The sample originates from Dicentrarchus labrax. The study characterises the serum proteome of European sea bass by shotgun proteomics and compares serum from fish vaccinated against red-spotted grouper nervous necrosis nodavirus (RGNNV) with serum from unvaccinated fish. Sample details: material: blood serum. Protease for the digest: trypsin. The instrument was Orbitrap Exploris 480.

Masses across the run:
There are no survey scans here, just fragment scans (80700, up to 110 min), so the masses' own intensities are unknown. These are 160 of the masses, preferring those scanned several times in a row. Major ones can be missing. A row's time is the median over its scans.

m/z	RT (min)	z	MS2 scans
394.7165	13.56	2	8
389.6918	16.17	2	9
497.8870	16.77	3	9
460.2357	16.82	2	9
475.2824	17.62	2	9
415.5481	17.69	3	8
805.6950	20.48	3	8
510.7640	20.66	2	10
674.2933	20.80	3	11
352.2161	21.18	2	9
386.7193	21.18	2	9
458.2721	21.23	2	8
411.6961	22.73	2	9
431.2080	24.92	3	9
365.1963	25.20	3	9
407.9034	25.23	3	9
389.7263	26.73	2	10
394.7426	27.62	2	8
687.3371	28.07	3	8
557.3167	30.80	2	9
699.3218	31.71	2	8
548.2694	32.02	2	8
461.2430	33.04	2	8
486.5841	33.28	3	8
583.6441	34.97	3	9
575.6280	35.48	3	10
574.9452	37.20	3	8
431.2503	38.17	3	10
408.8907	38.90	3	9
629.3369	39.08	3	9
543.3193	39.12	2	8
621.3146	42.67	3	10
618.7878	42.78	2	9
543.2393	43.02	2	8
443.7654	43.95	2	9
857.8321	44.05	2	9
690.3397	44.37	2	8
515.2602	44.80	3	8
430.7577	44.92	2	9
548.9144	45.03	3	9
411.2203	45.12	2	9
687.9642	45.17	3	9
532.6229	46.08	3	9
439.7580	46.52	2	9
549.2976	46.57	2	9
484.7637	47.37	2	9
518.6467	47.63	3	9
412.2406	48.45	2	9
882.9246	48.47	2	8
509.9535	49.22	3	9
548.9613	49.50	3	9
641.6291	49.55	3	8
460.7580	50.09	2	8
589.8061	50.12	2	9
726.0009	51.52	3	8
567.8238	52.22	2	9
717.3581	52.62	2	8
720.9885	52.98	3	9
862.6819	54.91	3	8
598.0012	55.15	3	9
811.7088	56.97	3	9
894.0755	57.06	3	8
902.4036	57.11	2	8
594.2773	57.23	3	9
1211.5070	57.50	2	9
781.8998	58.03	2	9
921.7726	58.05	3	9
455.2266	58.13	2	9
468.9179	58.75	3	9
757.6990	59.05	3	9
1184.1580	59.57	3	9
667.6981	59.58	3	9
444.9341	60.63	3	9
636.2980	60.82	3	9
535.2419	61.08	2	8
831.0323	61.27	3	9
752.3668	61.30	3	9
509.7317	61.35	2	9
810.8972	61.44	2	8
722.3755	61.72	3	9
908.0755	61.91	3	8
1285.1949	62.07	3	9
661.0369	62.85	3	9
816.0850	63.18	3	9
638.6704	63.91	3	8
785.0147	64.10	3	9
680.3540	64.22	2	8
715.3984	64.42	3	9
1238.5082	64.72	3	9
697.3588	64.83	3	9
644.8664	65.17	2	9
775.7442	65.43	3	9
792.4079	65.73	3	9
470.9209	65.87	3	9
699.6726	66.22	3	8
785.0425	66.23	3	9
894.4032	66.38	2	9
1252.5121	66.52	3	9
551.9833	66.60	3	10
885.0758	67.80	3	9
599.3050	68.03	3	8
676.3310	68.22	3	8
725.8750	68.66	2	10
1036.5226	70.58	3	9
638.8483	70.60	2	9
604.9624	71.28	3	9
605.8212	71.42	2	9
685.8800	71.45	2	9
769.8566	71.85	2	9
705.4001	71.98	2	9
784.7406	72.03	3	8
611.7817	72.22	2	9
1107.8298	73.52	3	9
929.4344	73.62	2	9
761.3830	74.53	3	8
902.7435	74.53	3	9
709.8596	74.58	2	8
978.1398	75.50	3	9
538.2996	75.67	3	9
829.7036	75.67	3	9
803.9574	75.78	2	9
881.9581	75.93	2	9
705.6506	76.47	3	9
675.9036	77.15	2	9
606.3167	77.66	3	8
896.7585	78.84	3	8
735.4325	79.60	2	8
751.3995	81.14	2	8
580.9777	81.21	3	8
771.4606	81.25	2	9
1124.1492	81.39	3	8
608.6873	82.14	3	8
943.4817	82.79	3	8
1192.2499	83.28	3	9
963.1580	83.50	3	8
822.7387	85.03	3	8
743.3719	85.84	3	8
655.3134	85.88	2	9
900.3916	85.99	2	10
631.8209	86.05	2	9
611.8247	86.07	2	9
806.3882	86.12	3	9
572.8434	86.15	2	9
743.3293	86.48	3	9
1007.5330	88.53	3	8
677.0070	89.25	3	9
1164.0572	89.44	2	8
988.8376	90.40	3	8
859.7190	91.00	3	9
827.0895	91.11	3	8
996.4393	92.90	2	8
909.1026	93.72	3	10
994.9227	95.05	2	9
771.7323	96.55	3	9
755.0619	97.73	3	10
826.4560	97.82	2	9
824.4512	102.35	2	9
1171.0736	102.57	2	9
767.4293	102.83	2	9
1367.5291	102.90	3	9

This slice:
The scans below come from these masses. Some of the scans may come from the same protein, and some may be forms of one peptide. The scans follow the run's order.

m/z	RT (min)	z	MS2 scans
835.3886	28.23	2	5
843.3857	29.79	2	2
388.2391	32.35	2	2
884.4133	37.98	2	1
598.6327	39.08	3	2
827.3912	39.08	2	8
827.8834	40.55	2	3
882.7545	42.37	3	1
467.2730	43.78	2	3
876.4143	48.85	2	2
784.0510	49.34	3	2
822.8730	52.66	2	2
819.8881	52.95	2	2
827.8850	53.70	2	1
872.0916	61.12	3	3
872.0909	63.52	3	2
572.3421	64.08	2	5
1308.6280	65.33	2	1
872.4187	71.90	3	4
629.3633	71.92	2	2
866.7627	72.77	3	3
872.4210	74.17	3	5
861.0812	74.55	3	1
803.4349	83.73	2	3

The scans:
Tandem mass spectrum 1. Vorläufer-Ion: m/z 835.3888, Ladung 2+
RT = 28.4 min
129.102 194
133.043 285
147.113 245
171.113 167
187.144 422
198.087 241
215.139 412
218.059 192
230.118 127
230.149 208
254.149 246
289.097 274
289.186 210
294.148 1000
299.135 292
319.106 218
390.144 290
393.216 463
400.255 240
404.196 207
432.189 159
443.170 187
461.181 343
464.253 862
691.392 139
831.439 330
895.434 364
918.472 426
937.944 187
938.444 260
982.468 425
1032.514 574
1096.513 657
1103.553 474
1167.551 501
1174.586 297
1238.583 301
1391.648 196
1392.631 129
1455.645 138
Match: ITGC[+57.0215]AANSGM[+15.9949]NIAVM[+15.9949]K (0.99)
Explained peaks:
* 294.148 = y2
* 464.253 = y4
* 1096.513 = y10
* 1032.514 = y10-CH4SO
* 1167.551 = y11
* 1103.553 = y11-CH4SO
* 393.216 = y3
* 918.472 = y9-CH4SO
* 982.468 = y9
* 187.144 = a2
* 215.139 = b2
* 895.434 = y8
* 831.439 = y8-CH4SO
* 1238.583 = y12
* 1174.586 = y12-CH4SO
* 390.144 = internal TGC[+57.0215]A
* 133.043 = immonium C(cam)
* 289.097 = internal GC[+57.0215]A
* 254.149 = b3-H2O
* 147.113 = y1
* 400.255 = y4-CH4SO
* 319.106 = internal TGC[+57.0215]
* 230.149 = y2-CH4SO
* 404.196 = a4
* 1391.648 = y14-CH4SO
* 129.102 = y1-H2O
* 218.059 = internal GC[+57.0215]
* 171.113 = internal AV
* 432.189 = b4
* 1455.645 = y14

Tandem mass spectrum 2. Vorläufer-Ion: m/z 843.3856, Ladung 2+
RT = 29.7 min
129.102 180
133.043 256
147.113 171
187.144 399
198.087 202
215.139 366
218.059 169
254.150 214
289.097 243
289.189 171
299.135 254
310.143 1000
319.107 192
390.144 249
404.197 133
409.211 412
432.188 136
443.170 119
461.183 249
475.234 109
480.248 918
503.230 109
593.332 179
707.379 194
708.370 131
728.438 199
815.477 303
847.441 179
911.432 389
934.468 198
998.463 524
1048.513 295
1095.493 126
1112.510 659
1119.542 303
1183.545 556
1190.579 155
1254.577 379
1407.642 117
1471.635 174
Against scan 1, the neutral mass is about 15.99 Da heavier. Recurring here: scan 1's b2, b4 and y1. Shifted by that mass: that scan's y2 to 310.143, y3 to 409.211, y4 to 480.248, y8 to 911.432, y9 to 998.463.
Match: ITGC[+57.0215]AANSGM[+15.9949]NIAVM[+31.9898]K (0.90)
Explained peaks:
* 310.143 = y2
* 480.248 = y4
* 1112.510 = y10
* 1183.545 = y11
* 998.463 = y9
* 409.211 = y3
* 187.144 = a2
* 911.432 = y8
* 1254.577 = y12
* 215.139 = b2
* 1119.542 = y11-CH4SO
* 1048.513 = y10-CH4SO
* 133.043 = immonium C(cam)
* 390.144 = internal TGC[+57.0215]A
* 289.097 = internal GC[+57.0215]A
* 254.150 = b3-H2O
* 934.468 = y9-CH4SO
* 707.379 = y6
* 319.107 = internal TGC[+57.0215]
* 129.102 = y1-H2O
* 593.332 = y5
* 1471.635 = y14
* 147.113 = y1
* 218.059 = internal GC[+57.0215]
* 1190.579 = y12-CH4SO
* 432.188 = b4
* 404.197 = a4
* 1407.642 = y14-CH4SO
* 503.230 = b5
* 475.234 = a5

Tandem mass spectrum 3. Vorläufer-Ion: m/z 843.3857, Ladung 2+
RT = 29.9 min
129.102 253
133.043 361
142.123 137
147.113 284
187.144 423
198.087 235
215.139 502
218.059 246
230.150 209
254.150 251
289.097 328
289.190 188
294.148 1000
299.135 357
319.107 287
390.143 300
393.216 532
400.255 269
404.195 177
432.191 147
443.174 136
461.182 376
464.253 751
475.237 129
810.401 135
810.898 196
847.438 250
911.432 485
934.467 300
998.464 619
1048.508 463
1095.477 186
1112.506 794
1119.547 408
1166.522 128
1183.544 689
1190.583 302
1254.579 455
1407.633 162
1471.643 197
Same precursor as scan 2 and at about the same time. A modification may sit on another residue here, which would move the fragments between the two sites. Recurring here: scan 2's b4, y1, y8, y9, y10, y11, y12 and y14.
Match: ITGC[+57.0215]AANSGM[+31.9898]NIAVM[+15.9949]K (0.85)
Explained peaks:
* 294.148 = y2
* 1112.506 = y10
* 464.253 = y4
* 1183.544 = y11
* 998.464 = y9
* 393.216 = y3
* 215.139 = b2
* 911.432 = y8
* 1048.508 = y10-CH4SO
* 1254.579 = y12
* 187.144 = a2
* 1119.547 = y11-CH4SO
* 133.043 = immonium C(cam)
* 289.097 = internal GC[+57.0215]A
* 1190.583 = y12-CH4SO
* 390.143 = internal TGC[+57.0215]A
* 934.467 = y9-CH4SO
* 319.107 = internal TGC[+57.0215]
* 147.113 = y1
* 400.255 = y4-CH4SO
* 129.102 = y1-H2O
* 254.150 = b3-H2O
* 847.438 = y8-CH4SO
* 218.059 = internal GC[+57.0215]
* 230.150 = y2-CH4SO
* 1471.643 = y14
* 1095.477 = y10-NH3
* 404.195 = a4
* 1407.633 = y14-CH4SO
* 432.191 = b4
* 1166.522 = y11-NH3

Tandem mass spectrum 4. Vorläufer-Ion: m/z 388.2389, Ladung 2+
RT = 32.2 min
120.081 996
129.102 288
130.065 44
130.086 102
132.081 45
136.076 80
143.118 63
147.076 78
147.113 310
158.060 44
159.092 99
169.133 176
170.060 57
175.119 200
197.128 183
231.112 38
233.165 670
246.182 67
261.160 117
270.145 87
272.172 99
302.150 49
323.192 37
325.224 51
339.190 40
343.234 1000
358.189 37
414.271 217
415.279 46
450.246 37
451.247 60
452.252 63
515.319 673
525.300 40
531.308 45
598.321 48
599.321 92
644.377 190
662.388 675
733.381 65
Match: IFTAPVK (0.99)
Explained peaks:
* 343.234 = y3
* 120.081 = immonium F
* 662.388 = y6
* 515.319 = y5
* 233.165 = a2
* 147.113 = y1
* 129.102 = y1-H2O
* 414.271 = y4
* 644.377 = y6-H2O
* 197.128 = internal PV
* 169.133 = internal PV-CO
* 261.160 = b2
* 130.086 = y1-NH3
* 270.145 = internal TAP
* 246.182 = y2
* 325.224 = y3-H2O

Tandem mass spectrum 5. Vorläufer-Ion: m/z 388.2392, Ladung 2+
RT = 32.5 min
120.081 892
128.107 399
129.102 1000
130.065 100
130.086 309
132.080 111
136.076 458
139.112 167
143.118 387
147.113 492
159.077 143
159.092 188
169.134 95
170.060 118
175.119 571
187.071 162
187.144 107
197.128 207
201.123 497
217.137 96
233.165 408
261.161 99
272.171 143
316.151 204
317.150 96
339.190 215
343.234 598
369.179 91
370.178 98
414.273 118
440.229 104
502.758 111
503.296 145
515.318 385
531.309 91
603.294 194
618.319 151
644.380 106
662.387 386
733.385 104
Same precursor as scan 4 and at about the same time. Recurring here: scan 4's b2, y1, y3, y4, y5 and y6.
Match: IFTAPVK (0.99)
Explained peaks:
* 129.102 = y1-H2O
* 120.081 = immonium F
* 343.234 = y3
* 147.113 = y1
* 233.165 = a2
* 662.387 = y6
* 515.318 = y5
* 130.086 = y1-NH3
* 414.273 = y4
* 644.380 = y6-H2O
* 261.161 = b2

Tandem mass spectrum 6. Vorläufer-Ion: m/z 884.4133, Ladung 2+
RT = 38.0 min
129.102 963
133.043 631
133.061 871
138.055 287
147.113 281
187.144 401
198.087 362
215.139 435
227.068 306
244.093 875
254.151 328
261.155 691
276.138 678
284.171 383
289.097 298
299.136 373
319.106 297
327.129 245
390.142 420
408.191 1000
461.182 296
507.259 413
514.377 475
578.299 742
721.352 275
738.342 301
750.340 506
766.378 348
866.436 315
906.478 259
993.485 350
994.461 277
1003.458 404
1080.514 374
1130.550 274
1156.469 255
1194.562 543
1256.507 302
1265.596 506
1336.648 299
Compared with scan 1, the neutral mass is about 98.05 Da heavier. Recurring here: that scan's b2. Moved by the same mass: scan 1's y8 to 993.485 (y9 here), y9 to 1080.514 (y10 here), y10 to 1194.562 (y11 here), y11 to 1265.596 (y12 here).
Match: ITGC[+57.0215]AANSGMNIAVM[+15.9949]KN (0.99)
Explained peaks:
* 408.191 = y3
* 133.061 = y1
* 578.299 = y5
* 261.155 = y2
* 133.043 = immonium C(cam)
* 1194.562 = y11
* 1265.596 = y12
* 215.139 = b2
* 390.142 = internal TGC[+57.0215]A
* 507.259 = y4
* 187.144 = a2
* 1080.514 = y10
* 993.485 = y9
* 254.151 = b3-H2O
* 289.097 = internal GC[+57.0215]A
* 319.106 = internal TGC[+57.0215]

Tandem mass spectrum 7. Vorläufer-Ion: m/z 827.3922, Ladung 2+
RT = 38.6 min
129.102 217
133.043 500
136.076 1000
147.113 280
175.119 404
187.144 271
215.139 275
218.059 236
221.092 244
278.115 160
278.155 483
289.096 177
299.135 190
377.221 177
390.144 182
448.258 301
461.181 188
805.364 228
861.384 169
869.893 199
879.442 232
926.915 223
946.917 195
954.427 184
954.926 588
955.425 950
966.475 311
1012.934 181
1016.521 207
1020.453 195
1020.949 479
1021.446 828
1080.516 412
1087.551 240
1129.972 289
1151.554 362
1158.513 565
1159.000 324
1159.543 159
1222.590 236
Against scan 1, the neutral mass is about 15.99 Da lighter. The peaks in common include that scan's b2 and y1. Moved by the same mass: scan 1's y2 to 278.155, y3 to 377.221, y4 to 448.258, y8 to 879.442, y9 to 966.475.
Match: ITGC[+57.0215]AANSGM[+15.9949]NIAVMK (0.99)
Explained peaks:
* 133.043 = immonium C(cam)
* 278.155 = y2
* 1080.516 = y10
* 1151.554 = y11
* 966.475 = y9
* 448.258 = y4
* 147.113 = y1
* 215.139 = b2
* 187.144 = a2
* 1087.551 = y11-CH4SO
* 1222.590 = y12
* 879.442 = y8
* 129.102 = y1-H2O
* 1016.521 = y10-CH4SO
* 390.144 = internal TGC[+57.0215]A
* 377.221 = y3
* 289.096 = internal GC[+57.0215]A

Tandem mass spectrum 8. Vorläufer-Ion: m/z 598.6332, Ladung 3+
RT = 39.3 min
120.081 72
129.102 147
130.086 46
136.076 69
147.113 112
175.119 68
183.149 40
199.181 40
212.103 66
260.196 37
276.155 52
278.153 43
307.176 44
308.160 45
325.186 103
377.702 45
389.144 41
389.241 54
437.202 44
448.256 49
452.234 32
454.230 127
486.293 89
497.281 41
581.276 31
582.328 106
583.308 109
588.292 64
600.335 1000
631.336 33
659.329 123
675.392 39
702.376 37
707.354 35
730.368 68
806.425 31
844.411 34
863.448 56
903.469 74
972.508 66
Relative to scan 7, the neutral mass is about 140.11 Da heavier. Recurring here: that scan's y1, y2 and y4.
Match: RITGC[+57.0215]AANSGMNIAVMK (0.99)
Explained peaks:
* 129.102 = y1-H2O
* 659.329 = b6
* 147.113 = y1
* 730.368 = b7
* 588.292 = b5
* 863.448 = y8
* 448.256 = y4
* 130.086 = y1-NH3
* 278.153 = y2
* 675.392 = y6
* 702.376 = a7
* 844.411 = b8
* 631.336 = a6
* 806.425 = y7

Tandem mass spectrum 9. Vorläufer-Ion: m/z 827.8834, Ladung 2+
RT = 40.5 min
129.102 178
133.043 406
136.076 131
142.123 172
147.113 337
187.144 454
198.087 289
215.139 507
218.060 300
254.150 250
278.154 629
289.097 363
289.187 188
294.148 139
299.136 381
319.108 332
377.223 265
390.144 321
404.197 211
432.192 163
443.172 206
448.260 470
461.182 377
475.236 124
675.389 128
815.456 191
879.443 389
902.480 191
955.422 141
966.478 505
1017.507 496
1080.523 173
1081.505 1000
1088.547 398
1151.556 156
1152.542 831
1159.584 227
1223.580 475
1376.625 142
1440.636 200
Against scan 7, the neutral mass is about 0.98 Da heavier. Recurring here: that scan's b2, y1, y2, y3, y4, y8 and y9. Moved by the same mass: scan 7's y10 to 1081.505, y11 to 1152.542, y12 to 1223.580.
Match: ITGC[+57.0215]AAN[+0.9840]SGM[+15.9949]NIAVMK (0.98)
Explained peaks:
* 1081.505 = y10
* 1152.542 = y11
* 278.154 = y2
* 215.139 = b2
* 966.478 = y9
* 1017.507 = y10-CH4SO
* 1223.580 = y12
* 448.260 = y4
* 187.144 = a2
* 133.043 = immonium C(cam)
* 1088.547 = y11-CH4SO
* 879.443 = y8
* 289.097 = internal GC[+57.0215]A
* 147.113 = y1
* 319.108 = internal TGC[+57.0215]
* 390.144 = internal TGC[+57.0215]A
* 218.060 = internal GC[+57.0215]
* 377.223 = y3
* 254.150 = b3-H2O
* 1159.584 = y12-CH4SO
* 404.197 = a4
* 1440.636 = y14
* 902.480 = y9-CH4SO
* 129.102 = y1-H2O
* 432.192 = b4
* 1376.625 = y14-CH4SO
* 675.389 = y6

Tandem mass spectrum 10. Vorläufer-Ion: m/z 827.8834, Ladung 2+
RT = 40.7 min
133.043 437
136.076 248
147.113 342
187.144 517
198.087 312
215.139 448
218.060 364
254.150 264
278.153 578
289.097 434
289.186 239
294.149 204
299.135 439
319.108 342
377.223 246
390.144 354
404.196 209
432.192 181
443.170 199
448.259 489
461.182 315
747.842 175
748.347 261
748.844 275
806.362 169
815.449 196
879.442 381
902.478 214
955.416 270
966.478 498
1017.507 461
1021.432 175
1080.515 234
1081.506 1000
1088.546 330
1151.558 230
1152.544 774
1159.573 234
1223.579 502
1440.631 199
Same precursor as scan 9 and at about the same time. Shared peaks include that scan's y3, y4, y8, y9, y10, y11, y12 and y14.
Match: ITGC[+57.0215]AAN[+0.9840]SGM[+15.9949]NIAVMK (0.98)
Explained peaks:
* 1081.506 = y10
* 1152.544 = y11
* 278.153 = y2
* 187.144 = a2
* 1223.579 = y12
* 966.478 = y9
* 448.259 = y4
* 1017.507 = y10-CH4SO
* 215.139 = b2
* 133.043 = immonium C(cam)
* 289.097 = internal GC[+57.0215]A
* 879.442 = y8
* 218.060 = internal GC[+57.0215]
* 390.144 = internal TGC[+57.0215]A
* 147.113 = y1
* 319.108 = internal TGC[+57.0215]
* 1088.546 = y11-CH4SO
* 254.150 = b3-H2O
* 377.223 = y3
* 1159.573 = y12-CH4SO
* 902.478 = y9-CH4SO
* 404.196 = a4
* 1440.631 = y14
* 815.449 = y8-CH4SO
* 432.192 = b4

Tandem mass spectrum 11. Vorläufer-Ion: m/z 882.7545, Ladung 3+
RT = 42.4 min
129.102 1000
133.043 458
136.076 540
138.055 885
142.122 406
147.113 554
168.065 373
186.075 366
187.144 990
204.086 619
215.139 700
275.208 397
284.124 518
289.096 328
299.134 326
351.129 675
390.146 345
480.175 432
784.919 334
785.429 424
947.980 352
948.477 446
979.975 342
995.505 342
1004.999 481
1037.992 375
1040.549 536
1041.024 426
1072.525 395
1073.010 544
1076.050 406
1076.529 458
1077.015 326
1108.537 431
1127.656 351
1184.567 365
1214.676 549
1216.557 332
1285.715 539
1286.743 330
Match: ITGC[+57.0215]AANSGMNIAVM[+31.9898]KNGVNM[+15.9949]FAVK (0.35)
Explained peaks:
* 129.102 = y1-H2O
* 187.144 = a2
* 215.139 = b2
* 147.113 = y1
* 133.043 = immonium C(cam)
* 948.477 = y18-CH4SO++ isotope
* 1072.525 = y20++
* 1184.567 = y23-CH4SO++
* 947.980 = y18-CH4SO++
* 995.505 = y9
* 979.975 = y18++
* 1216.557 = y23++

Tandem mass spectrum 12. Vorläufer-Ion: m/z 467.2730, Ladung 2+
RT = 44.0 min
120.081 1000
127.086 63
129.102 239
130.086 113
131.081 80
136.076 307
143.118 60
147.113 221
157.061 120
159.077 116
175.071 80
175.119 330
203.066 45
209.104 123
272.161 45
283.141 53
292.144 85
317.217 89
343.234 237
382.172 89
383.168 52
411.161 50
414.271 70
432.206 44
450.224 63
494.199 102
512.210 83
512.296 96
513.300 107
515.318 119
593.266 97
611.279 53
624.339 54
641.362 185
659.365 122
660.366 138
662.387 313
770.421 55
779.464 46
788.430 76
Compared with scan 5, this peptide measures about 158.07 Da heavier. The peaks in common include that scan's y1, y3, y4, y5 and y6.
Match: TGIFTAPVK (0.99)
Explained peaks:
* 120.081 = immonium F
* 662.387 = y6
* 129.102 = y1-H2O
* 343.234 = y3
* 147.113 = y1
* 515.318 = y5
* 159.077 = b2
* 130.086 = y1-NH3
* 131.081 = a2
* 414.271 = y4
* 272.161 = b3

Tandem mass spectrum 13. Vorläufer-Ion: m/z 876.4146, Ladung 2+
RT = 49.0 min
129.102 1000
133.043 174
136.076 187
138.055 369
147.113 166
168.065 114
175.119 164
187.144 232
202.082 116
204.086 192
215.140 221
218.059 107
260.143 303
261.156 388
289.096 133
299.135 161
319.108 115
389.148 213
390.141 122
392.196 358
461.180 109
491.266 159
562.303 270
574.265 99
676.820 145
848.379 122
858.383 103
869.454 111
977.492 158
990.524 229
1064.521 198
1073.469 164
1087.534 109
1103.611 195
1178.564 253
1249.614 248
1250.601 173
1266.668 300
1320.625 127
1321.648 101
Relative to scan 6, the neutral mass is about 16.00 Da lighter. The peaks in common include scan 6's b2 and y2. Shifted by that mass: that scan's y3 to 392.196, y4 to 491.266, y5 to 562.303, y9 to 977.492, y10 to 1064.521.
Match: ITGC[+57.0215]AANSGMNIAVMKN (0.99)
Explained peaks:
* 261.156 = y2
* 392.196 = y3
* 562.303 = y5
* 1178.564 = y11
* 1249.614 = y12
* 187.144 = a2
* 215.140 = b2
* 1064.521 = y10
* 133.043 = immonium C(cam)
* 491.266 = y4
* 977.492 = y9
* 289.096 = internal GC[+57.0215]A
* 1320.625 = y13
* 390.141 = internal TGC[+57.0215]A
* 319.108 = internal TGC[+57.0215]
* 574.265 = b6

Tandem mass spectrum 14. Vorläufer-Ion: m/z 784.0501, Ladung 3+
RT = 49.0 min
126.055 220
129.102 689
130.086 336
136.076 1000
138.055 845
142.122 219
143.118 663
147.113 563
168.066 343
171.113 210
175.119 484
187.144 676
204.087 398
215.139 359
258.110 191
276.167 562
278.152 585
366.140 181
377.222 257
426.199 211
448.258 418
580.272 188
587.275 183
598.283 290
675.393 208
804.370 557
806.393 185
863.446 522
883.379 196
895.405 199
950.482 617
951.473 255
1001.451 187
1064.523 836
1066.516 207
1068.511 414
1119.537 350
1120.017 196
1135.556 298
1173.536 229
Against scan 7, the neutral mass is about 696.36 Da heavier. Recurring here: that scan's y1, y2, y3 and y4.
Match: GLYYTRITGCAANSGM[+15.9949]NIAVMK (0.90)
Explained peaks:
* 136.076 = immonium Y
* 129.102 = y1-H2O
* 143.118 = a2
* 278.152 = y2
* 147.113 = y1
* 448.258 = y4
* 130.086 = y1-NH3
* 598.283 = b5
* 377.222 = y3
* 171.113 = b2
* 675.393 = y6
* 895.405 = b17++
* 580.272 = b5-H2O

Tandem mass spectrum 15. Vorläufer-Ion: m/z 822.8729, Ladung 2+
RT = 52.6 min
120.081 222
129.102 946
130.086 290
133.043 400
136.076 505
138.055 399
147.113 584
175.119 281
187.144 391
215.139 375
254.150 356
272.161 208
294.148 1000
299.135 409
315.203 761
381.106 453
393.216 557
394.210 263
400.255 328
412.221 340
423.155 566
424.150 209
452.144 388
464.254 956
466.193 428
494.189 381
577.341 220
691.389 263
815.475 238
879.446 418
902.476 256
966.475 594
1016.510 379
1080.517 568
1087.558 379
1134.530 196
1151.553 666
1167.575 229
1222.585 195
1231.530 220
Relative to scan 7, the neutral mass is about 9.04 Da lighter. The peaks in common include that scan's b2, y1, y8, y9, y10, y11 and y12.
Match: ITGC[+47.9847]AANSGMNIAVM[+15.9949]K (0.90)
Explained peaks:
* 294.148 = y2
* 464.254 = y4
* 129.102 = y1-H2O
* 1151.553 = y11
* 966.475 = y9
* 147.113 = y1
* 1080.517 = y10
* 423.155 = b4
* 393.216 = y3
* 381.106 = internal TGC[+47.9847]A
* 466.193 = a5
* 879.446 = y8
* 187.144 = a2
* 494.189 = b5
* 1087.558 = y11-CH4SO
* 215.139 = b2
* 254.150 = b3-H2O
* 400.255 = y4-CH4SO
* 130.086 = y1-NH3
* 902.476 = y9-CH4SO
* 577.341 = y5
* 272.161 = b3
* 1134.530 = y11-NH3
* 1222.585 = y12

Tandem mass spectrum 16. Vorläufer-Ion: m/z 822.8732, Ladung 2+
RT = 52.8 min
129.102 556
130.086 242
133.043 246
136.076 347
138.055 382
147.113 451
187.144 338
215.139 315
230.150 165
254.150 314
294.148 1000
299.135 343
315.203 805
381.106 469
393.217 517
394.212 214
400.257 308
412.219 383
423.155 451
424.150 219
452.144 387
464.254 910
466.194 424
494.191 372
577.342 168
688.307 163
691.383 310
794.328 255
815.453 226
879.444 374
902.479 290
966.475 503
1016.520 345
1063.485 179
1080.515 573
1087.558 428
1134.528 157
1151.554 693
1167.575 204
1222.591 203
Same precursor as scan 15 and at about the same time. Recurring here: scan 15's y3, y4, y5, y8, y9, y10, y11 and y12.
Match: ITGC[+47.9847]AANSGMNIAVM[+15.9949]K (0.90)
Explained peaks:
* 294.148 = y2
* 464.254 = y4
* 1151.554 = y11
* 1080.515 = y10
* 129.102 = y1-H2O
* 393.217 = y3
* 966.475 = y9
* 381.106 = internal TGC[+47.9847]A
* 147.113 = y1
* 423.155 = b4
* 1087.558 = y11-CH4SO
* 466.194 = a5
* 879.444 = y8
* 494.191 = b5
* 1016.520 = y10-CH4SO
* 187.144 = a2
* 215.139 = b2
* 254.150 = b3-H2O
* 691.383 = y6
* 400.257 = y4-CH4SO
* 902.479 = y9-CH4SO
* 130.086 = y1-NH3
* 1222.591 = y12
* 1063.485 = y10-NH3
* 577.342 = y5
* 230.150 = y2-CH4SO
* 1134.528 = y11-NH3

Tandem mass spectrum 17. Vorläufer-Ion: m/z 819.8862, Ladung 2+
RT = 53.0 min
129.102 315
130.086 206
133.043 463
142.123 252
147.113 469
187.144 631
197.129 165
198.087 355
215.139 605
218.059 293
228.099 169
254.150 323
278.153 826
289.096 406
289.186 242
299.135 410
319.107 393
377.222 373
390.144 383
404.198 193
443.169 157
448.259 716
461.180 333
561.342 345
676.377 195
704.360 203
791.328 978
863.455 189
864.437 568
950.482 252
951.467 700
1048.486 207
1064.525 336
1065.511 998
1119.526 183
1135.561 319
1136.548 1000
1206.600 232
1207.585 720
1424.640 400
Against scan 9, the neutral mass is about 15.99 Da lighter. The peaks in common include scan 9's b2, y1, y2, y3 and y4. Moved by the same mass: scan 9's y10 to 1065.511, y11 to 1136.548, y12 to 1207.585, y14 to 1424.640.
Match: ITGC[+57.0215]AANSGMN[+0.9840]IAVMK (0.98)
Explained peaks:
* 1136.548 = y11
* 1065.511 = y10
* 278.153 = y2
* 1207.585 = y12
* 448.259 = y4
* 951.467 = y9
* 187.144 = a2
* 215.139 = b2
* 864.437 = y8
* 147.113 = y1
* 133.043 = immonium C(cam)
* 289.096 = internal GC[+57.0215]A
* 1424.640 = y14
* 319.107 = internal TGC[+57.0215]
* 390.144 = internal TGC[+57.0215]A
* 377.222 = y3
* 561.342 = y5
* 254.150 = b3-H2O
* 129.102 = y1-H2O
* 218.059 = internal GC[+57.0215]
* 1048.486 = y10-NH3
* 130.086 = y1-NH3
* 676.377 = y6
* 1119.526 = y11-NH3
* 197.129 = b2-H2O

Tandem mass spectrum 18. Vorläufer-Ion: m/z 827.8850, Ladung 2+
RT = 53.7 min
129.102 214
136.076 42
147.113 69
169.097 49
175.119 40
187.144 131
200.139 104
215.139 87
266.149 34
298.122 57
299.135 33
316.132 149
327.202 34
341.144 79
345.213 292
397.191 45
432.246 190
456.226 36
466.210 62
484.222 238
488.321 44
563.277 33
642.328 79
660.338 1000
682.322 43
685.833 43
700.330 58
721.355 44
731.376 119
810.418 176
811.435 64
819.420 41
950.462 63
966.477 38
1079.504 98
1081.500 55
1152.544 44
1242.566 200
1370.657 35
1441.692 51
Match: ITGC[+57.0215]AAN[+0.9840]SGMNIAVM[+15.9949]K (0.45); else ITGC[+57.0215]AAN[+0.9840]SGM[+15.9949]NIAVMK (0.35)
The site of the modification is ambiguous.
Explained peaks (first sequence):
* 129.102 = y1-H2O
* 187.144 = a2
* 215.139 = b2
* 147.113 = y1
* 1081.500 = y10
* 1152.544 = y11
* 966.477 = y9

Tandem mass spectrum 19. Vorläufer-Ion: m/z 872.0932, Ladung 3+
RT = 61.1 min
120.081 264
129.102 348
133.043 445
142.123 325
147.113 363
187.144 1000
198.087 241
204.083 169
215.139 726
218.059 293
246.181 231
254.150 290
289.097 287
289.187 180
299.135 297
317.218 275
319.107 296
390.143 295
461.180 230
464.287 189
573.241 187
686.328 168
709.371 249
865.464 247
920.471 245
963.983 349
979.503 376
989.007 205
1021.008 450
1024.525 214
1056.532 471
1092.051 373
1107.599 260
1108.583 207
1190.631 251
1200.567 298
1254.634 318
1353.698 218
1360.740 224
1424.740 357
Relative to scan 6, the neutral mass is about 846.45 Da heavier. Shared peaks include scan 6's b2. Shifted by that mass: scan 6's y1 to 979.503 (y9 here), y2 to 1107.599 (y10 here), y3 to 1254.634 (y11 here), y4 to 1353.698 (y12 here), y5 to 1424.740 (y13 here).
Match: ITGC[+57.0215]AANSGMNIAVM[+15.9949]KNGVNMFAVK (0.99)
Explained peaks:
* 187.144 = a2
* 215.139 = b2
* 1056.532 = y20++
* 1021.008 = y19++
* 133.043 = immonium C(cam)
* 979.503 = y9
* 1092.051 = y21++
* 147.113 = y1
* 1424.740 = y13
* 963.983 = y18++
* 129.102 = y1-H2O
* 1254.634 = y11
* 1200.567 = y23++
* 319.107 = internal TGC[+57.0215]
* 390.143 = internal TGC[+57.0215]A
* 218.059 = internal GC[+57.0215]
* 254.150 = b3-H2O
* 289.097 = internal GC[+57.0215]A
* 317.218 = y3
* 120.081 = immonium F
* 1107.599 = y10
* 1190.631 = y11-CH4SO
* 709.371 = y6
* 865.464 = y8
* 920.471 = y17++
* 246.181 = y2
* 1360.740 = y13-CH4SO
* 1353.698 = y12
* 1024.525 = y20-CH4SO++
* 989.007 = y19-CH4SO++
* 464.287 = y4

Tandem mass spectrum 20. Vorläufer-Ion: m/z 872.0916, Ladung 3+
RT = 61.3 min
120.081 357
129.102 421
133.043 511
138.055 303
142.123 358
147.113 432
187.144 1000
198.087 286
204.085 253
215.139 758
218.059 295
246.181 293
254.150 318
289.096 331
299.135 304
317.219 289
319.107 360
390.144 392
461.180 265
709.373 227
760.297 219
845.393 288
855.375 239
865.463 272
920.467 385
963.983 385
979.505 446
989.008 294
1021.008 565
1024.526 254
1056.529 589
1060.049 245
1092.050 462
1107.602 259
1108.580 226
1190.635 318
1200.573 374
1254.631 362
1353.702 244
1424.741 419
Same precursor as scan 19 and at about the same time. The peaks in common include scan 19's y12, y13, y17++, y18++, y19++, y20++, y21++ and y23++.
Match: ITGC[+57.0215]AANSGMNIAVM[+15.9949]KNGVNMFAVK (0.99)
Explained peaks:
* 187.144 = a2
* 215.139 = b2
* 1056.529 = y20++
* 1021.008 = y19++
* 133.043 = immonium C(cam)
* 1092.050 = y21++
* 979.505 = y9
* 147.113 = y1
* 129.102 = y1-H2O
* 1424.741 = y13
* 390.144 = internal TGC[+57.0215]A
* 963.983 = y18++
* 920.467 = y17++
* 1200.573 = y23++
* 1254.631 = y11
* 319.107 = internal TGC[+57.0215]
* 120.081 = immonium F
* 289.096 = internal GC[+57.0215]A
* 254.150 = b3-H2O
* 1190.635 = y11-CH4SO
* 218.059 = internal GC[+57.0215]
* 989.008 = y19-CH4SO++
* 246.181 = y2
* 317.219 = y3
* 865.463 = y8
* 1107.602 = y10
* 1024.526 = y20-CH4SO++
* 1060.049 = y21-CH4SO++
* 1353.702 = y12
* 709.373 = y6

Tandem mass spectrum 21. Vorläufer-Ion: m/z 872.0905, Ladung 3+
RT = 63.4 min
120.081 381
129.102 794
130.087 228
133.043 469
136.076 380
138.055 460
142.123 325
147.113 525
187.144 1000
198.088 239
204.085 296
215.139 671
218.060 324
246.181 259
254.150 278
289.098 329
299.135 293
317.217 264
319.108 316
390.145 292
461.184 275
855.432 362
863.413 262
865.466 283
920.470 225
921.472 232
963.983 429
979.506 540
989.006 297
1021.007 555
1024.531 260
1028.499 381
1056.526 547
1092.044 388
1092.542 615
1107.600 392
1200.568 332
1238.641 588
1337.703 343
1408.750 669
The same precursor as scan 20, but 2 min later. A modification may sit on another residue here, which would move the fragments between the two sites. Recurring here: that scan's y9, y10, y17++, y18++, y19++, y20++, y21++ and y23++.
Match: ITGC[+57.0215]AANSGM[+15.9949]NIAVMKNGVNMFAVK (0.99)
Explained peaks:
* 187.144 = a2
* 129.102 = y1-H2O
* 215.139 = b2
* 1408.750 = y13
* 1092.542 = y21++ isotope
* 1238.641 = y11
* 1021.007 = y19++
* 1056.526 = y20++
* 979.506 = y9
* 147.113 = y1
* 133.043 = immonium C(cam)
* 963.983 = y18++
* 1107.600 = y10
* 1092.044 = y21++
* 120.081 = immonium F
* 1337.703 = y12
* 1200.568 = y23++
* 289.098 = internal GC[+57.0215]A
* 218.060 = internal GC[+57.0215]
* 319.108 = internal TGC[+57.0215]
* 989.006 = y19-CH4SO++
* 390.145 = internal TGC[+57.0215]A
* 865.466 = y8
* 254.150 = b3-H2O
* 317.217 = y3
* 1024.531 = y20-CH4SO++
* 246.181 = y2
* 130.087 = y1-NH3
* 920.470 = y17++

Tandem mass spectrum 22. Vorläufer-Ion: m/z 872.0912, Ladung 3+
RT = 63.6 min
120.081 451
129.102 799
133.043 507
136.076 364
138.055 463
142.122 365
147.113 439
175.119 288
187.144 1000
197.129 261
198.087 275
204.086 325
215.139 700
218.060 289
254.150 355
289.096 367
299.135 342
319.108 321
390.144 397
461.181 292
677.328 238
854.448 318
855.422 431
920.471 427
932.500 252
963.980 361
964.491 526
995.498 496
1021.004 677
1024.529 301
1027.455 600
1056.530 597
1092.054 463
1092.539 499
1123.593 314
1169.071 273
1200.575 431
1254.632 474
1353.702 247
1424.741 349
Same precursor as scan 20, but 2 min later. A modification may sit on another residue here, which would move the fragments between the two sites. Shared peaks include scan 20's y12, y13, y17++, y18++, y19++, y20++, y21++ and y23++.
Match: ITGC[+57.0215]AANSGMNIAVMKNGVNM[+15.9949]FAVK (0.99)
Explained peaks:
* 187.144 = a2
* 129.102 = y1-H2O
* 215.139 = b2
* 1021.004 = y19++
* 1056.530 = y20++
* 133.043 = immonium C(cam)
* 995.498 = y9
* 1254.632 = y11
* 1092.054 = y21++
* 120.081 = immonium F
* 147.113 = y1
* 1200.575 = y23++
* 920.471 = y17++
* 390.144 = internal TGC[+57.0215]A
* 289.096 = internal GC[+57.0215]A
* 963.980 = y18++
* 254.150 = b3-H2O
* 1424.741 = y13
* 319.108 = internal TGC[+57.0215]
* 1123.593 = y10
* 1024.529 = y20-CH4SO++
* 218.060 = internal GC[+57.0215]
* 197.129 = b2-H2O
* 1353.702 = y12

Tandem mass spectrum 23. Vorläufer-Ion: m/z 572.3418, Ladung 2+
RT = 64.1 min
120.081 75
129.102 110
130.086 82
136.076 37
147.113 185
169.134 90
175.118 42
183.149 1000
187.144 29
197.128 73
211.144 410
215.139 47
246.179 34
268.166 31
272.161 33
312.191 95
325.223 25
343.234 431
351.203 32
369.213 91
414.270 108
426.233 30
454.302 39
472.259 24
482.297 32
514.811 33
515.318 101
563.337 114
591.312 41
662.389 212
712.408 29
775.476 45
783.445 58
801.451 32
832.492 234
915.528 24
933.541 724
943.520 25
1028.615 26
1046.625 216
Compared with scan 12, the neutral mass is about 210.14 Da heavier. Shared peaks include scan 12's y1, y3, y4, y5 and y6. Shifted by that mass: that scan's b2 to 369.213 (b4 here), b3 to 482.297 (b5 here).
Match: PLTGIFTAPVK (0.99)
Explained peaks:
* 183.149 = a2
* 933.541 = y9
* 343.234 = y3
* 211.144 = b2
* 832.492 = y8
* 1046.625 = y10
* 662.389 = y6
* 147.113 = y1
* 563.337 = precursor-H2O++
* 129.102 = y1-H2O
* 414.270 = y4
* 515.318 = y5
* 312.191 = b3
* 369.213 = b4
* 169.134 = internal PV-CO
* 130.086 = y1-NH3
* 120.081 = immonium F
* 197.128 = internal PV
* 783.445 = b8-H2O
* 215.139 = internal LT
* 775.476 = y7
* 454.302 = a5
* 246.179 = y2
* 514.811 = y10-H2O++
* 272.161 = internal LTG
* 482.297 = b5
* 351.203 = b4-H2O
* 801.451 = b8
* 268.166 = internal APV
* 187.144 = internal LT-CO
* 712.408 = b7-H2O
* 1028.615 = y10-H2O
* 325.223 = y3-H2O
* 915.528 = y9-H2O

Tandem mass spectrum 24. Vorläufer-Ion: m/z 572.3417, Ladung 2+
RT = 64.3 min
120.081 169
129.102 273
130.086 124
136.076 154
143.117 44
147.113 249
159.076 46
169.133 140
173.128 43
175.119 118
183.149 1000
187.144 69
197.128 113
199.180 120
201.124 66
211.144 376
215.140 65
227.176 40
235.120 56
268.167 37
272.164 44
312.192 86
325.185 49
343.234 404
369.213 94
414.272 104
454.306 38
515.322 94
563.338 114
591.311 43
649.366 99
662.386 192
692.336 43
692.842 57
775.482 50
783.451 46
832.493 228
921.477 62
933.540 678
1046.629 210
Same precursor as scan 23 and at about the same time. Recurring here: scan 23's y1, y3, y4, y5, y6, y8, y9 and y10.
Match: PLTGIFTAPVK (0.99)
Explained peaks:
* 183.149 = a2
* 933.540 = y9
* 343.234 = y3
* 211.144 = b2
* 129.102 = y1-H2O
* 147.113 = y1
* 832.493 = y8
* 1046.629 = y10
* 662.386 = y6
* 120.081 = immonium F
* 169.133 = internal PV-CO
* 130.086 = y1-NH3
* 563.338 = precursor-H2O++
* 197.128 = internal PV
* 414.272 = y4
* 515.322 = y5
* 369.213 = b4
* 312.192 = b3
* 187.144 = internal LT-CO
* 215.140 = internal LT
* 159.076 = internal TG
* 268.167 = internal APV

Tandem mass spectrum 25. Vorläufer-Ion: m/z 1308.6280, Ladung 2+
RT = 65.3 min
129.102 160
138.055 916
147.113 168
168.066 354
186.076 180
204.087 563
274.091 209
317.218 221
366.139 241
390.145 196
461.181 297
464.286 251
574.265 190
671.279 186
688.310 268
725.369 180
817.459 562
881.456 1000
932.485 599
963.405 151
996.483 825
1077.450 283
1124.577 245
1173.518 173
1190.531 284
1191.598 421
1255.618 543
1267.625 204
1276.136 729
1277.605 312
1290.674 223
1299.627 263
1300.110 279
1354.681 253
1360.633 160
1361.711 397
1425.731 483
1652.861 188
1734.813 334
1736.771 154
Match: ITGC[+57.0215]AANSGMNIAVMKN[+0.9840]GVNM[+15.9949]FAVK picked at isotope +1 (0.90)
Explained peaks:
* 881.456 = y8
* 996.483 = y9
* 1276.136 = precursor-CH4SO++
* 932.485 = y9-CH4SO
* 817.459 = y8-CH4SO
* 1255.618 = y11
* 1425.731 = y13
* 1734.813 = b17
* 1190.531 = b12
* 1077.450 = b11
* 688.310 = b7
* 1299.627 = precursor-NH3++
* 1354.681 = y12
* 464.286 = y4
* 1124.577 = y10
* 317.218 = y3
* 390.145 = internal TGC[+57.0215]A
* 574.265 = b6
* 1652.861 = y15
* 671.279 = b7-NH3
* 725.369 = y6
* 1173.518 = b12-NH3
* 147.113 = y1
* 1360.633 = b14
* 129.102 = y1-H2O
* 963.405 = b10

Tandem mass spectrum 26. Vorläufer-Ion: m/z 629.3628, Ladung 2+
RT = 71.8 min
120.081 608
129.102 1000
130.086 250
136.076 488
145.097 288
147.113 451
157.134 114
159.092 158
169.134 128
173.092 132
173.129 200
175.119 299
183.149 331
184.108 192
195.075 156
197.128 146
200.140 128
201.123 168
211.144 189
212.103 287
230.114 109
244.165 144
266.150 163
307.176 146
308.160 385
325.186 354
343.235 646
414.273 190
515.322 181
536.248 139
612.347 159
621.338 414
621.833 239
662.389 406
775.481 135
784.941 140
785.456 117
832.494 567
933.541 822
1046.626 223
Relative to scan 23, the neutral mass is about 114.04 Da heavier. Recurring here: that scan's y3, y4, y5, y6, y7, y8, y9 and y10. Shifted by that mass: that scan's b2 to 325.186 (b3 here).
Match: NPLTGIFTAPVK (0.99)
Explained peaks:
* 129.102 = y1-H2O
* 933.541 = y9
* 343.235 = y3
* 120.081 = immonium F
* 832.494 = y8
* 147.113 = y1
* 662.389 = y6
* 308.160 = b3-NH3
* 325.186 = b3
* 183.149 = internal PL-CO
* 145.097 = internal TA-CO
* 212.103 = b2
* 130.086 = y1-NH3
* 1046.626 = y10
* 184.108 = a2
* 414.273 = y4
* 211.144 = internal PL
* 515.322 = y5
* 195.075 = b2-NH3
* 197.128 = internal PV
* 307.176 = b3-H2O
* 775.481 = y7
* 173.092 = internal TA
* 169.134 = internal PV-CO

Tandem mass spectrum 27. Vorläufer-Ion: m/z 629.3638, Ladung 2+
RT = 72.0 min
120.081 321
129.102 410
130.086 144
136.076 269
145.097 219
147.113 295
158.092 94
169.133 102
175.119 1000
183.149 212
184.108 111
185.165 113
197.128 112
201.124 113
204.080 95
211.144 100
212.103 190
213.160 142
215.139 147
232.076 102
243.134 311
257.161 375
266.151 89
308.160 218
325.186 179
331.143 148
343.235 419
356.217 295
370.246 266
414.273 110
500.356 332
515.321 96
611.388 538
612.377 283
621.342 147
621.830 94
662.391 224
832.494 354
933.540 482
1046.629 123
The same precursor as scan 26 and at about the same time. The peaks in common include scan 26's y1, y3, y4, y5, y6, y8, y9 and y10.
Match: NPLTGIFTAPVK (0.99)
Explained peaks:
* 933.540 = y9
* 343.235 = y3
* 129.102 = y1-H2O
* 832.494 = y8
* 120.081 = immonium F
* 147.113 = y1
* 662.391 = y6
* 308.160 = b3-NH3
* 212.103 = b2
* 325.186 = b3
* 130.086 = y1-NH3
* 1046.629 = y10
* 184.108 = a2
* 414.273 = y4
* 515.321 = y5

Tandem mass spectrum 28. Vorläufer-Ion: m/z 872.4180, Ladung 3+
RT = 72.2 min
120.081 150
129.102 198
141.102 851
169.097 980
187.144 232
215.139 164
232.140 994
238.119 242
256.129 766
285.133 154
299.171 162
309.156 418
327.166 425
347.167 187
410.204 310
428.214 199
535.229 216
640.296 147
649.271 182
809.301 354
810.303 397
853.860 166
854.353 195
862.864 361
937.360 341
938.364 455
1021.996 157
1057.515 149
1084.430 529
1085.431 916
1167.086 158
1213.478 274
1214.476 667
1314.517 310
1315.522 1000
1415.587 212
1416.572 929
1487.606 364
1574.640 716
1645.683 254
Match: unknown

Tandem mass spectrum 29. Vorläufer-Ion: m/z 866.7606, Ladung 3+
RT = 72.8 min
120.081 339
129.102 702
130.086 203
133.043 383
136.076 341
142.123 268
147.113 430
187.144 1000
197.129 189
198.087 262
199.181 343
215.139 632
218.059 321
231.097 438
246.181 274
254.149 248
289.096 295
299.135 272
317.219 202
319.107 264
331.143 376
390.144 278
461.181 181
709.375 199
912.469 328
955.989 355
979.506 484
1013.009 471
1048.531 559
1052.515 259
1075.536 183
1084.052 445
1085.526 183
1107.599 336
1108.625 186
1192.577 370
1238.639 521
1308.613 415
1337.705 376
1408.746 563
Relative to scan 21, the neutral mass is about 15.99 Da lighter. Recurring here: that scan's y1, y2, y3, y9, y10, y11, y12 and y13. Moved by the same mass, divided by the ion's charge: scan 21's y17++ to 912.469, y18++ to 955.989, y19++ to 1013.009, y20++ to 1048.531, y21++ to 1084.052.
Match: ITGC[+57.0215]AANSGMNIAVMKNGVNMFAVK (0.99)
Explained peaks:
* 187.144 = a2
* 129.102 = y1-H2O
* 215.139 = b2
* 1408.746 = y13
* 1048.531 = y20++
* 1238.639 = y11
* 979.506 = y9
* 1013.009 = y19++
* 1084.052 = y21++
* 147.113 = y1
* 133.043 = immonium C(cam)
* 1337.705 = y12
* 1192.577 = y23++
* 955.989 = y18++
* 120.081 = immonium F
* 1107.599 = y10
* 912.469 = y17++
* 218.059 = internal GC[+57.0215]
* 289.096 = internal GC[+57.0215]A
* 390.144 = internal TGC[+57.0215]A
* 246.181 = y2
* 319.107 = internal TGC[+57.0215]
* 254.149 = b3-H2O
* 130.086 = y1-NH3
* 317.219 = y3
* 709.375 = y6
* 197.129 = b2-H2O
* 1075.536 = y21-NH3++

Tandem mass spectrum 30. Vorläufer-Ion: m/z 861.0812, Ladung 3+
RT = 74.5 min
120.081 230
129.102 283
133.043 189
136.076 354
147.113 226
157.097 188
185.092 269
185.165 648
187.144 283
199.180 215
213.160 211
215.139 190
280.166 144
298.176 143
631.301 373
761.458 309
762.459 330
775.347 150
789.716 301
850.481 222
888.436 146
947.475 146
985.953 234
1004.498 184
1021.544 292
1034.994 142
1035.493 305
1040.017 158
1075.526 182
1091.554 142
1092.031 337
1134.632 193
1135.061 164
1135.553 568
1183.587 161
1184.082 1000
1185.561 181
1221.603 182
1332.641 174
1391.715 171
Match: ITGC[+57.0215]AANSGMNIAVMKN[-17.0265]GVNMFAVK (0.20); else ITGC[+57.0215]AANSGMNIAVMKNGVN[-17.0265]MFAVK (0.20)
The site of the modification is ambiguous.
Explained peaks (first sequence):
* 129.102 = y1-H2O
* 187.144 = a2
* 120.081 = immonium F
* 147.113 = y1
* 215.139 = b2
* 133.043 = immonium C(cam)
* 1004.498 = y19++
* 1221.603 = y11
* 1075.526 = y21++
* 1391.715 = y13
* 1040.017 = y20++
* 775.347 = b8
* 947.475 = y18++

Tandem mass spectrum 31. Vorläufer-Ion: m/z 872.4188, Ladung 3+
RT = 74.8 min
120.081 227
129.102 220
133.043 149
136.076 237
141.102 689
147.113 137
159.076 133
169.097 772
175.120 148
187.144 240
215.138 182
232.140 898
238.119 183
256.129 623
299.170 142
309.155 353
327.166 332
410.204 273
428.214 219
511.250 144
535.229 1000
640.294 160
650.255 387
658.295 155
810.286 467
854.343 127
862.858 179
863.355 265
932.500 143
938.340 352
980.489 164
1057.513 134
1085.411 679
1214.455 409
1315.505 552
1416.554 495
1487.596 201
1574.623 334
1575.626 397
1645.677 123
Match: ITGC[+57.0215]AANSGMNIAVM[+15.9949]KN[+0.9840]GVNMFAVK (0.25); else ITGC[+57.0215]AANSGM[+15.9949]NIAVMKN[+0.9840]GVNMFAVK (0.10); else ITGC[+57.0215]AANSGMNIAVM[+15.9949]KNGVN[+0.9840]MFAVK (0.10)
The site of the modification is ambiguous.
Explained peaks (first sequence):
* 187.144 = a2
* 120.081 = immonium F
* 129.102 = y1-H2O
* 215.138 = b2
* 980.489 = y9
* 133.043 = immonium C(cam)
* 147.113 = y1

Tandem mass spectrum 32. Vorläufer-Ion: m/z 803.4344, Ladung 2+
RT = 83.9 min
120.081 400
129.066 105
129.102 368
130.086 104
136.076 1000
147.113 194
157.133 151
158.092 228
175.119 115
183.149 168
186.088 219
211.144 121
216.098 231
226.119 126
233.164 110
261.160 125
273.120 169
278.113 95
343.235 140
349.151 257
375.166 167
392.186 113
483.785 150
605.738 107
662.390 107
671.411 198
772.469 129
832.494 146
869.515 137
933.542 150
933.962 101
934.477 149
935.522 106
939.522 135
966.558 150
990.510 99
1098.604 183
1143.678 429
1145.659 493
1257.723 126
Relative to scan 27, the neutral mass is about 348.14 Da heavier. Shared peaks include scan 27's y1, y3, y6, y8 and y9.
Match: NAYNPLTGIFTAPVK (0.99)
Explained peaks:
* 136.076 = immonium Y
* 1143.678 = y11
* 120.081 = immonium F
* 129.102 = y1-H2O
* 349.151 = b3
* 158.092 = a2
* 186.088 = b2
* 147.113 = y1
* 183.149 = internal PL-CO
* 375.166 = internal YNP
* 933.542 = y9
* 832.494 = y8
* 343.235 = y3
* 1257.723 = y12
* 261.160 = internal IF
* 211.144 = internal PL
* 233.164 = internal IF-CO
* 662.390 = y6
* 130.086 = y1-NH3
* 278.113 = internal YN

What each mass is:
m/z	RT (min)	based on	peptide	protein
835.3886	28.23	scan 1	ITGC[+57.0215]AANSGM[+15.9949]NIAVM[+15.9949]K	C1q domain-containing protein (A0A8C4E9R9)
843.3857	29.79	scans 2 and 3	ITGC[+57.0215]AANSGM[+15.9949]NIAVM[+31.9898]K	C1q domain-containing protein (A0A8C4E9R9)
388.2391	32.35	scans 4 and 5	IFTAPVK	C1q domain-containing protein (A0A8C4E9R9)
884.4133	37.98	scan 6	ITGC[+57.0215]AANSGMNIAVM[+15.9949]KN	C1q domain-containing protein (A0A8C4E9R9)
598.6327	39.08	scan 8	RITGC[+57.0215]AANSGMNIAVMK	C1q domain-containing protein (A0A8C4E9R9)
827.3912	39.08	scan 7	ITGC[+57.0215]AANSGM[+15.9949]NIAVMK	C1q domain-containing protein (A0A8C4E9R9)
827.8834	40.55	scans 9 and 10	ITGC[+57.0215]AAN[+0.9840]SGM[+15.9949]NIAVMK	C1q domain-containing protein (A0A8C4E9R9)
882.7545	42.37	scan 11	ITGC[+57.0215]AANSGMNIAVM[+31.9898]KNGVNM[+15.9949]FAVK (only a guess)	C1q domain-containing protein (A0A8C4E9R9), if the peptide is right
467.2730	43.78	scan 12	TGIFTAPVK	C1q domain-containing protein (A0A8C4E9R9)
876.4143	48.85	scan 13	ITGC[+57.0215]AANSGMNIAVMKN	C1q domain-containing protein (A0A8C4E9R9)
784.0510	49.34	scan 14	GLYYTRITGCAANSGM[+15.9949]NIAVMK	C1q domain-containing protein (A0A8C4E9R9)
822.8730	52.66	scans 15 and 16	ITGC[+47.9847]AANSGMNIAVM[+15.9949]K	C1q domain-containing protein (A0A8C4E9R9)
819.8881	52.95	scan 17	ITGC[+57.0215]AANSGMN[+0.9840]IAVMK	C1q domain-containing protein (A0A8C4E9R9)
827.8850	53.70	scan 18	ITGC[+57.0215]AAN[+0.9840]SGMNIAVM[+15.9949]K (site uncertain)	C1q domain-containing protein (A0A8C4E9R9)
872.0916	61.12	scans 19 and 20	ITGC[+57.0215]AANSGMNIAVM[+15.9949]KNGVNMFAVK	C1q domain-containing protein (A0A8C4E9R9)
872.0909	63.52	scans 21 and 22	ITGC[+57.0215]AANSGM[+15.9949]NIAVMKNGVNMFAVK	C1q domain-containing protein (A0A8C4E9R9)
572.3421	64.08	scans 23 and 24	PLTGIFTAPVK	C1q domain-containing protein (A0A8C4E9R9)
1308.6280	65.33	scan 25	ITGC[+57.0215]AANSGMNIAVMKN[+0.9840]GVNM[+15.9949]FAVK picked at isotope +1	C1q domain-containing protein (A0A8C4E9R9)
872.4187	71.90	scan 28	unknown	-
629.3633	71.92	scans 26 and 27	NPLTGIFTAPVK	C1q domain-containing protein (A0A8C4E9R9)
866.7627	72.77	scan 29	ITGC[+57.0215]AANSGMNIAVMKNGVNMFAVK	C1q domain-containing protein (A0A8C4E9R9)
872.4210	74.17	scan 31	ITGC[+57.0215]AANSGMNIAVM[+15.9949]KN[+0.9840]GVNMFAVK (only a guess)	C1q domain-containing protein (A0A8C4E9R9), if the peptide is right
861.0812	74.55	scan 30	ITGC[+57.0215]AANSGMNIAVMKN[-17.0265]GVNMFAVK (only a guess)	C1q domain-containing protein (A0A8C4E9R9), if the peptide is right
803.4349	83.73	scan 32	NAYNPLTGIFTAPVK	C1q domain-containing protein (A0A8C4E9R9)

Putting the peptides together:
- Scans 1, 2, 3, 4, 5, 6, 7, 8, 9, 10, 12, 13, 14, 15, 16, 17, 18, 19, 20, 21, 22, 23, 24, 25, 26, 27, 29 and 32: 10 peptides of C1q domain-containing protein (LOC127368403, A0A8C4E9R9). These scans cover residues 87-132 of its 182 residues. Scans 11, 30 and 31 may belong here too.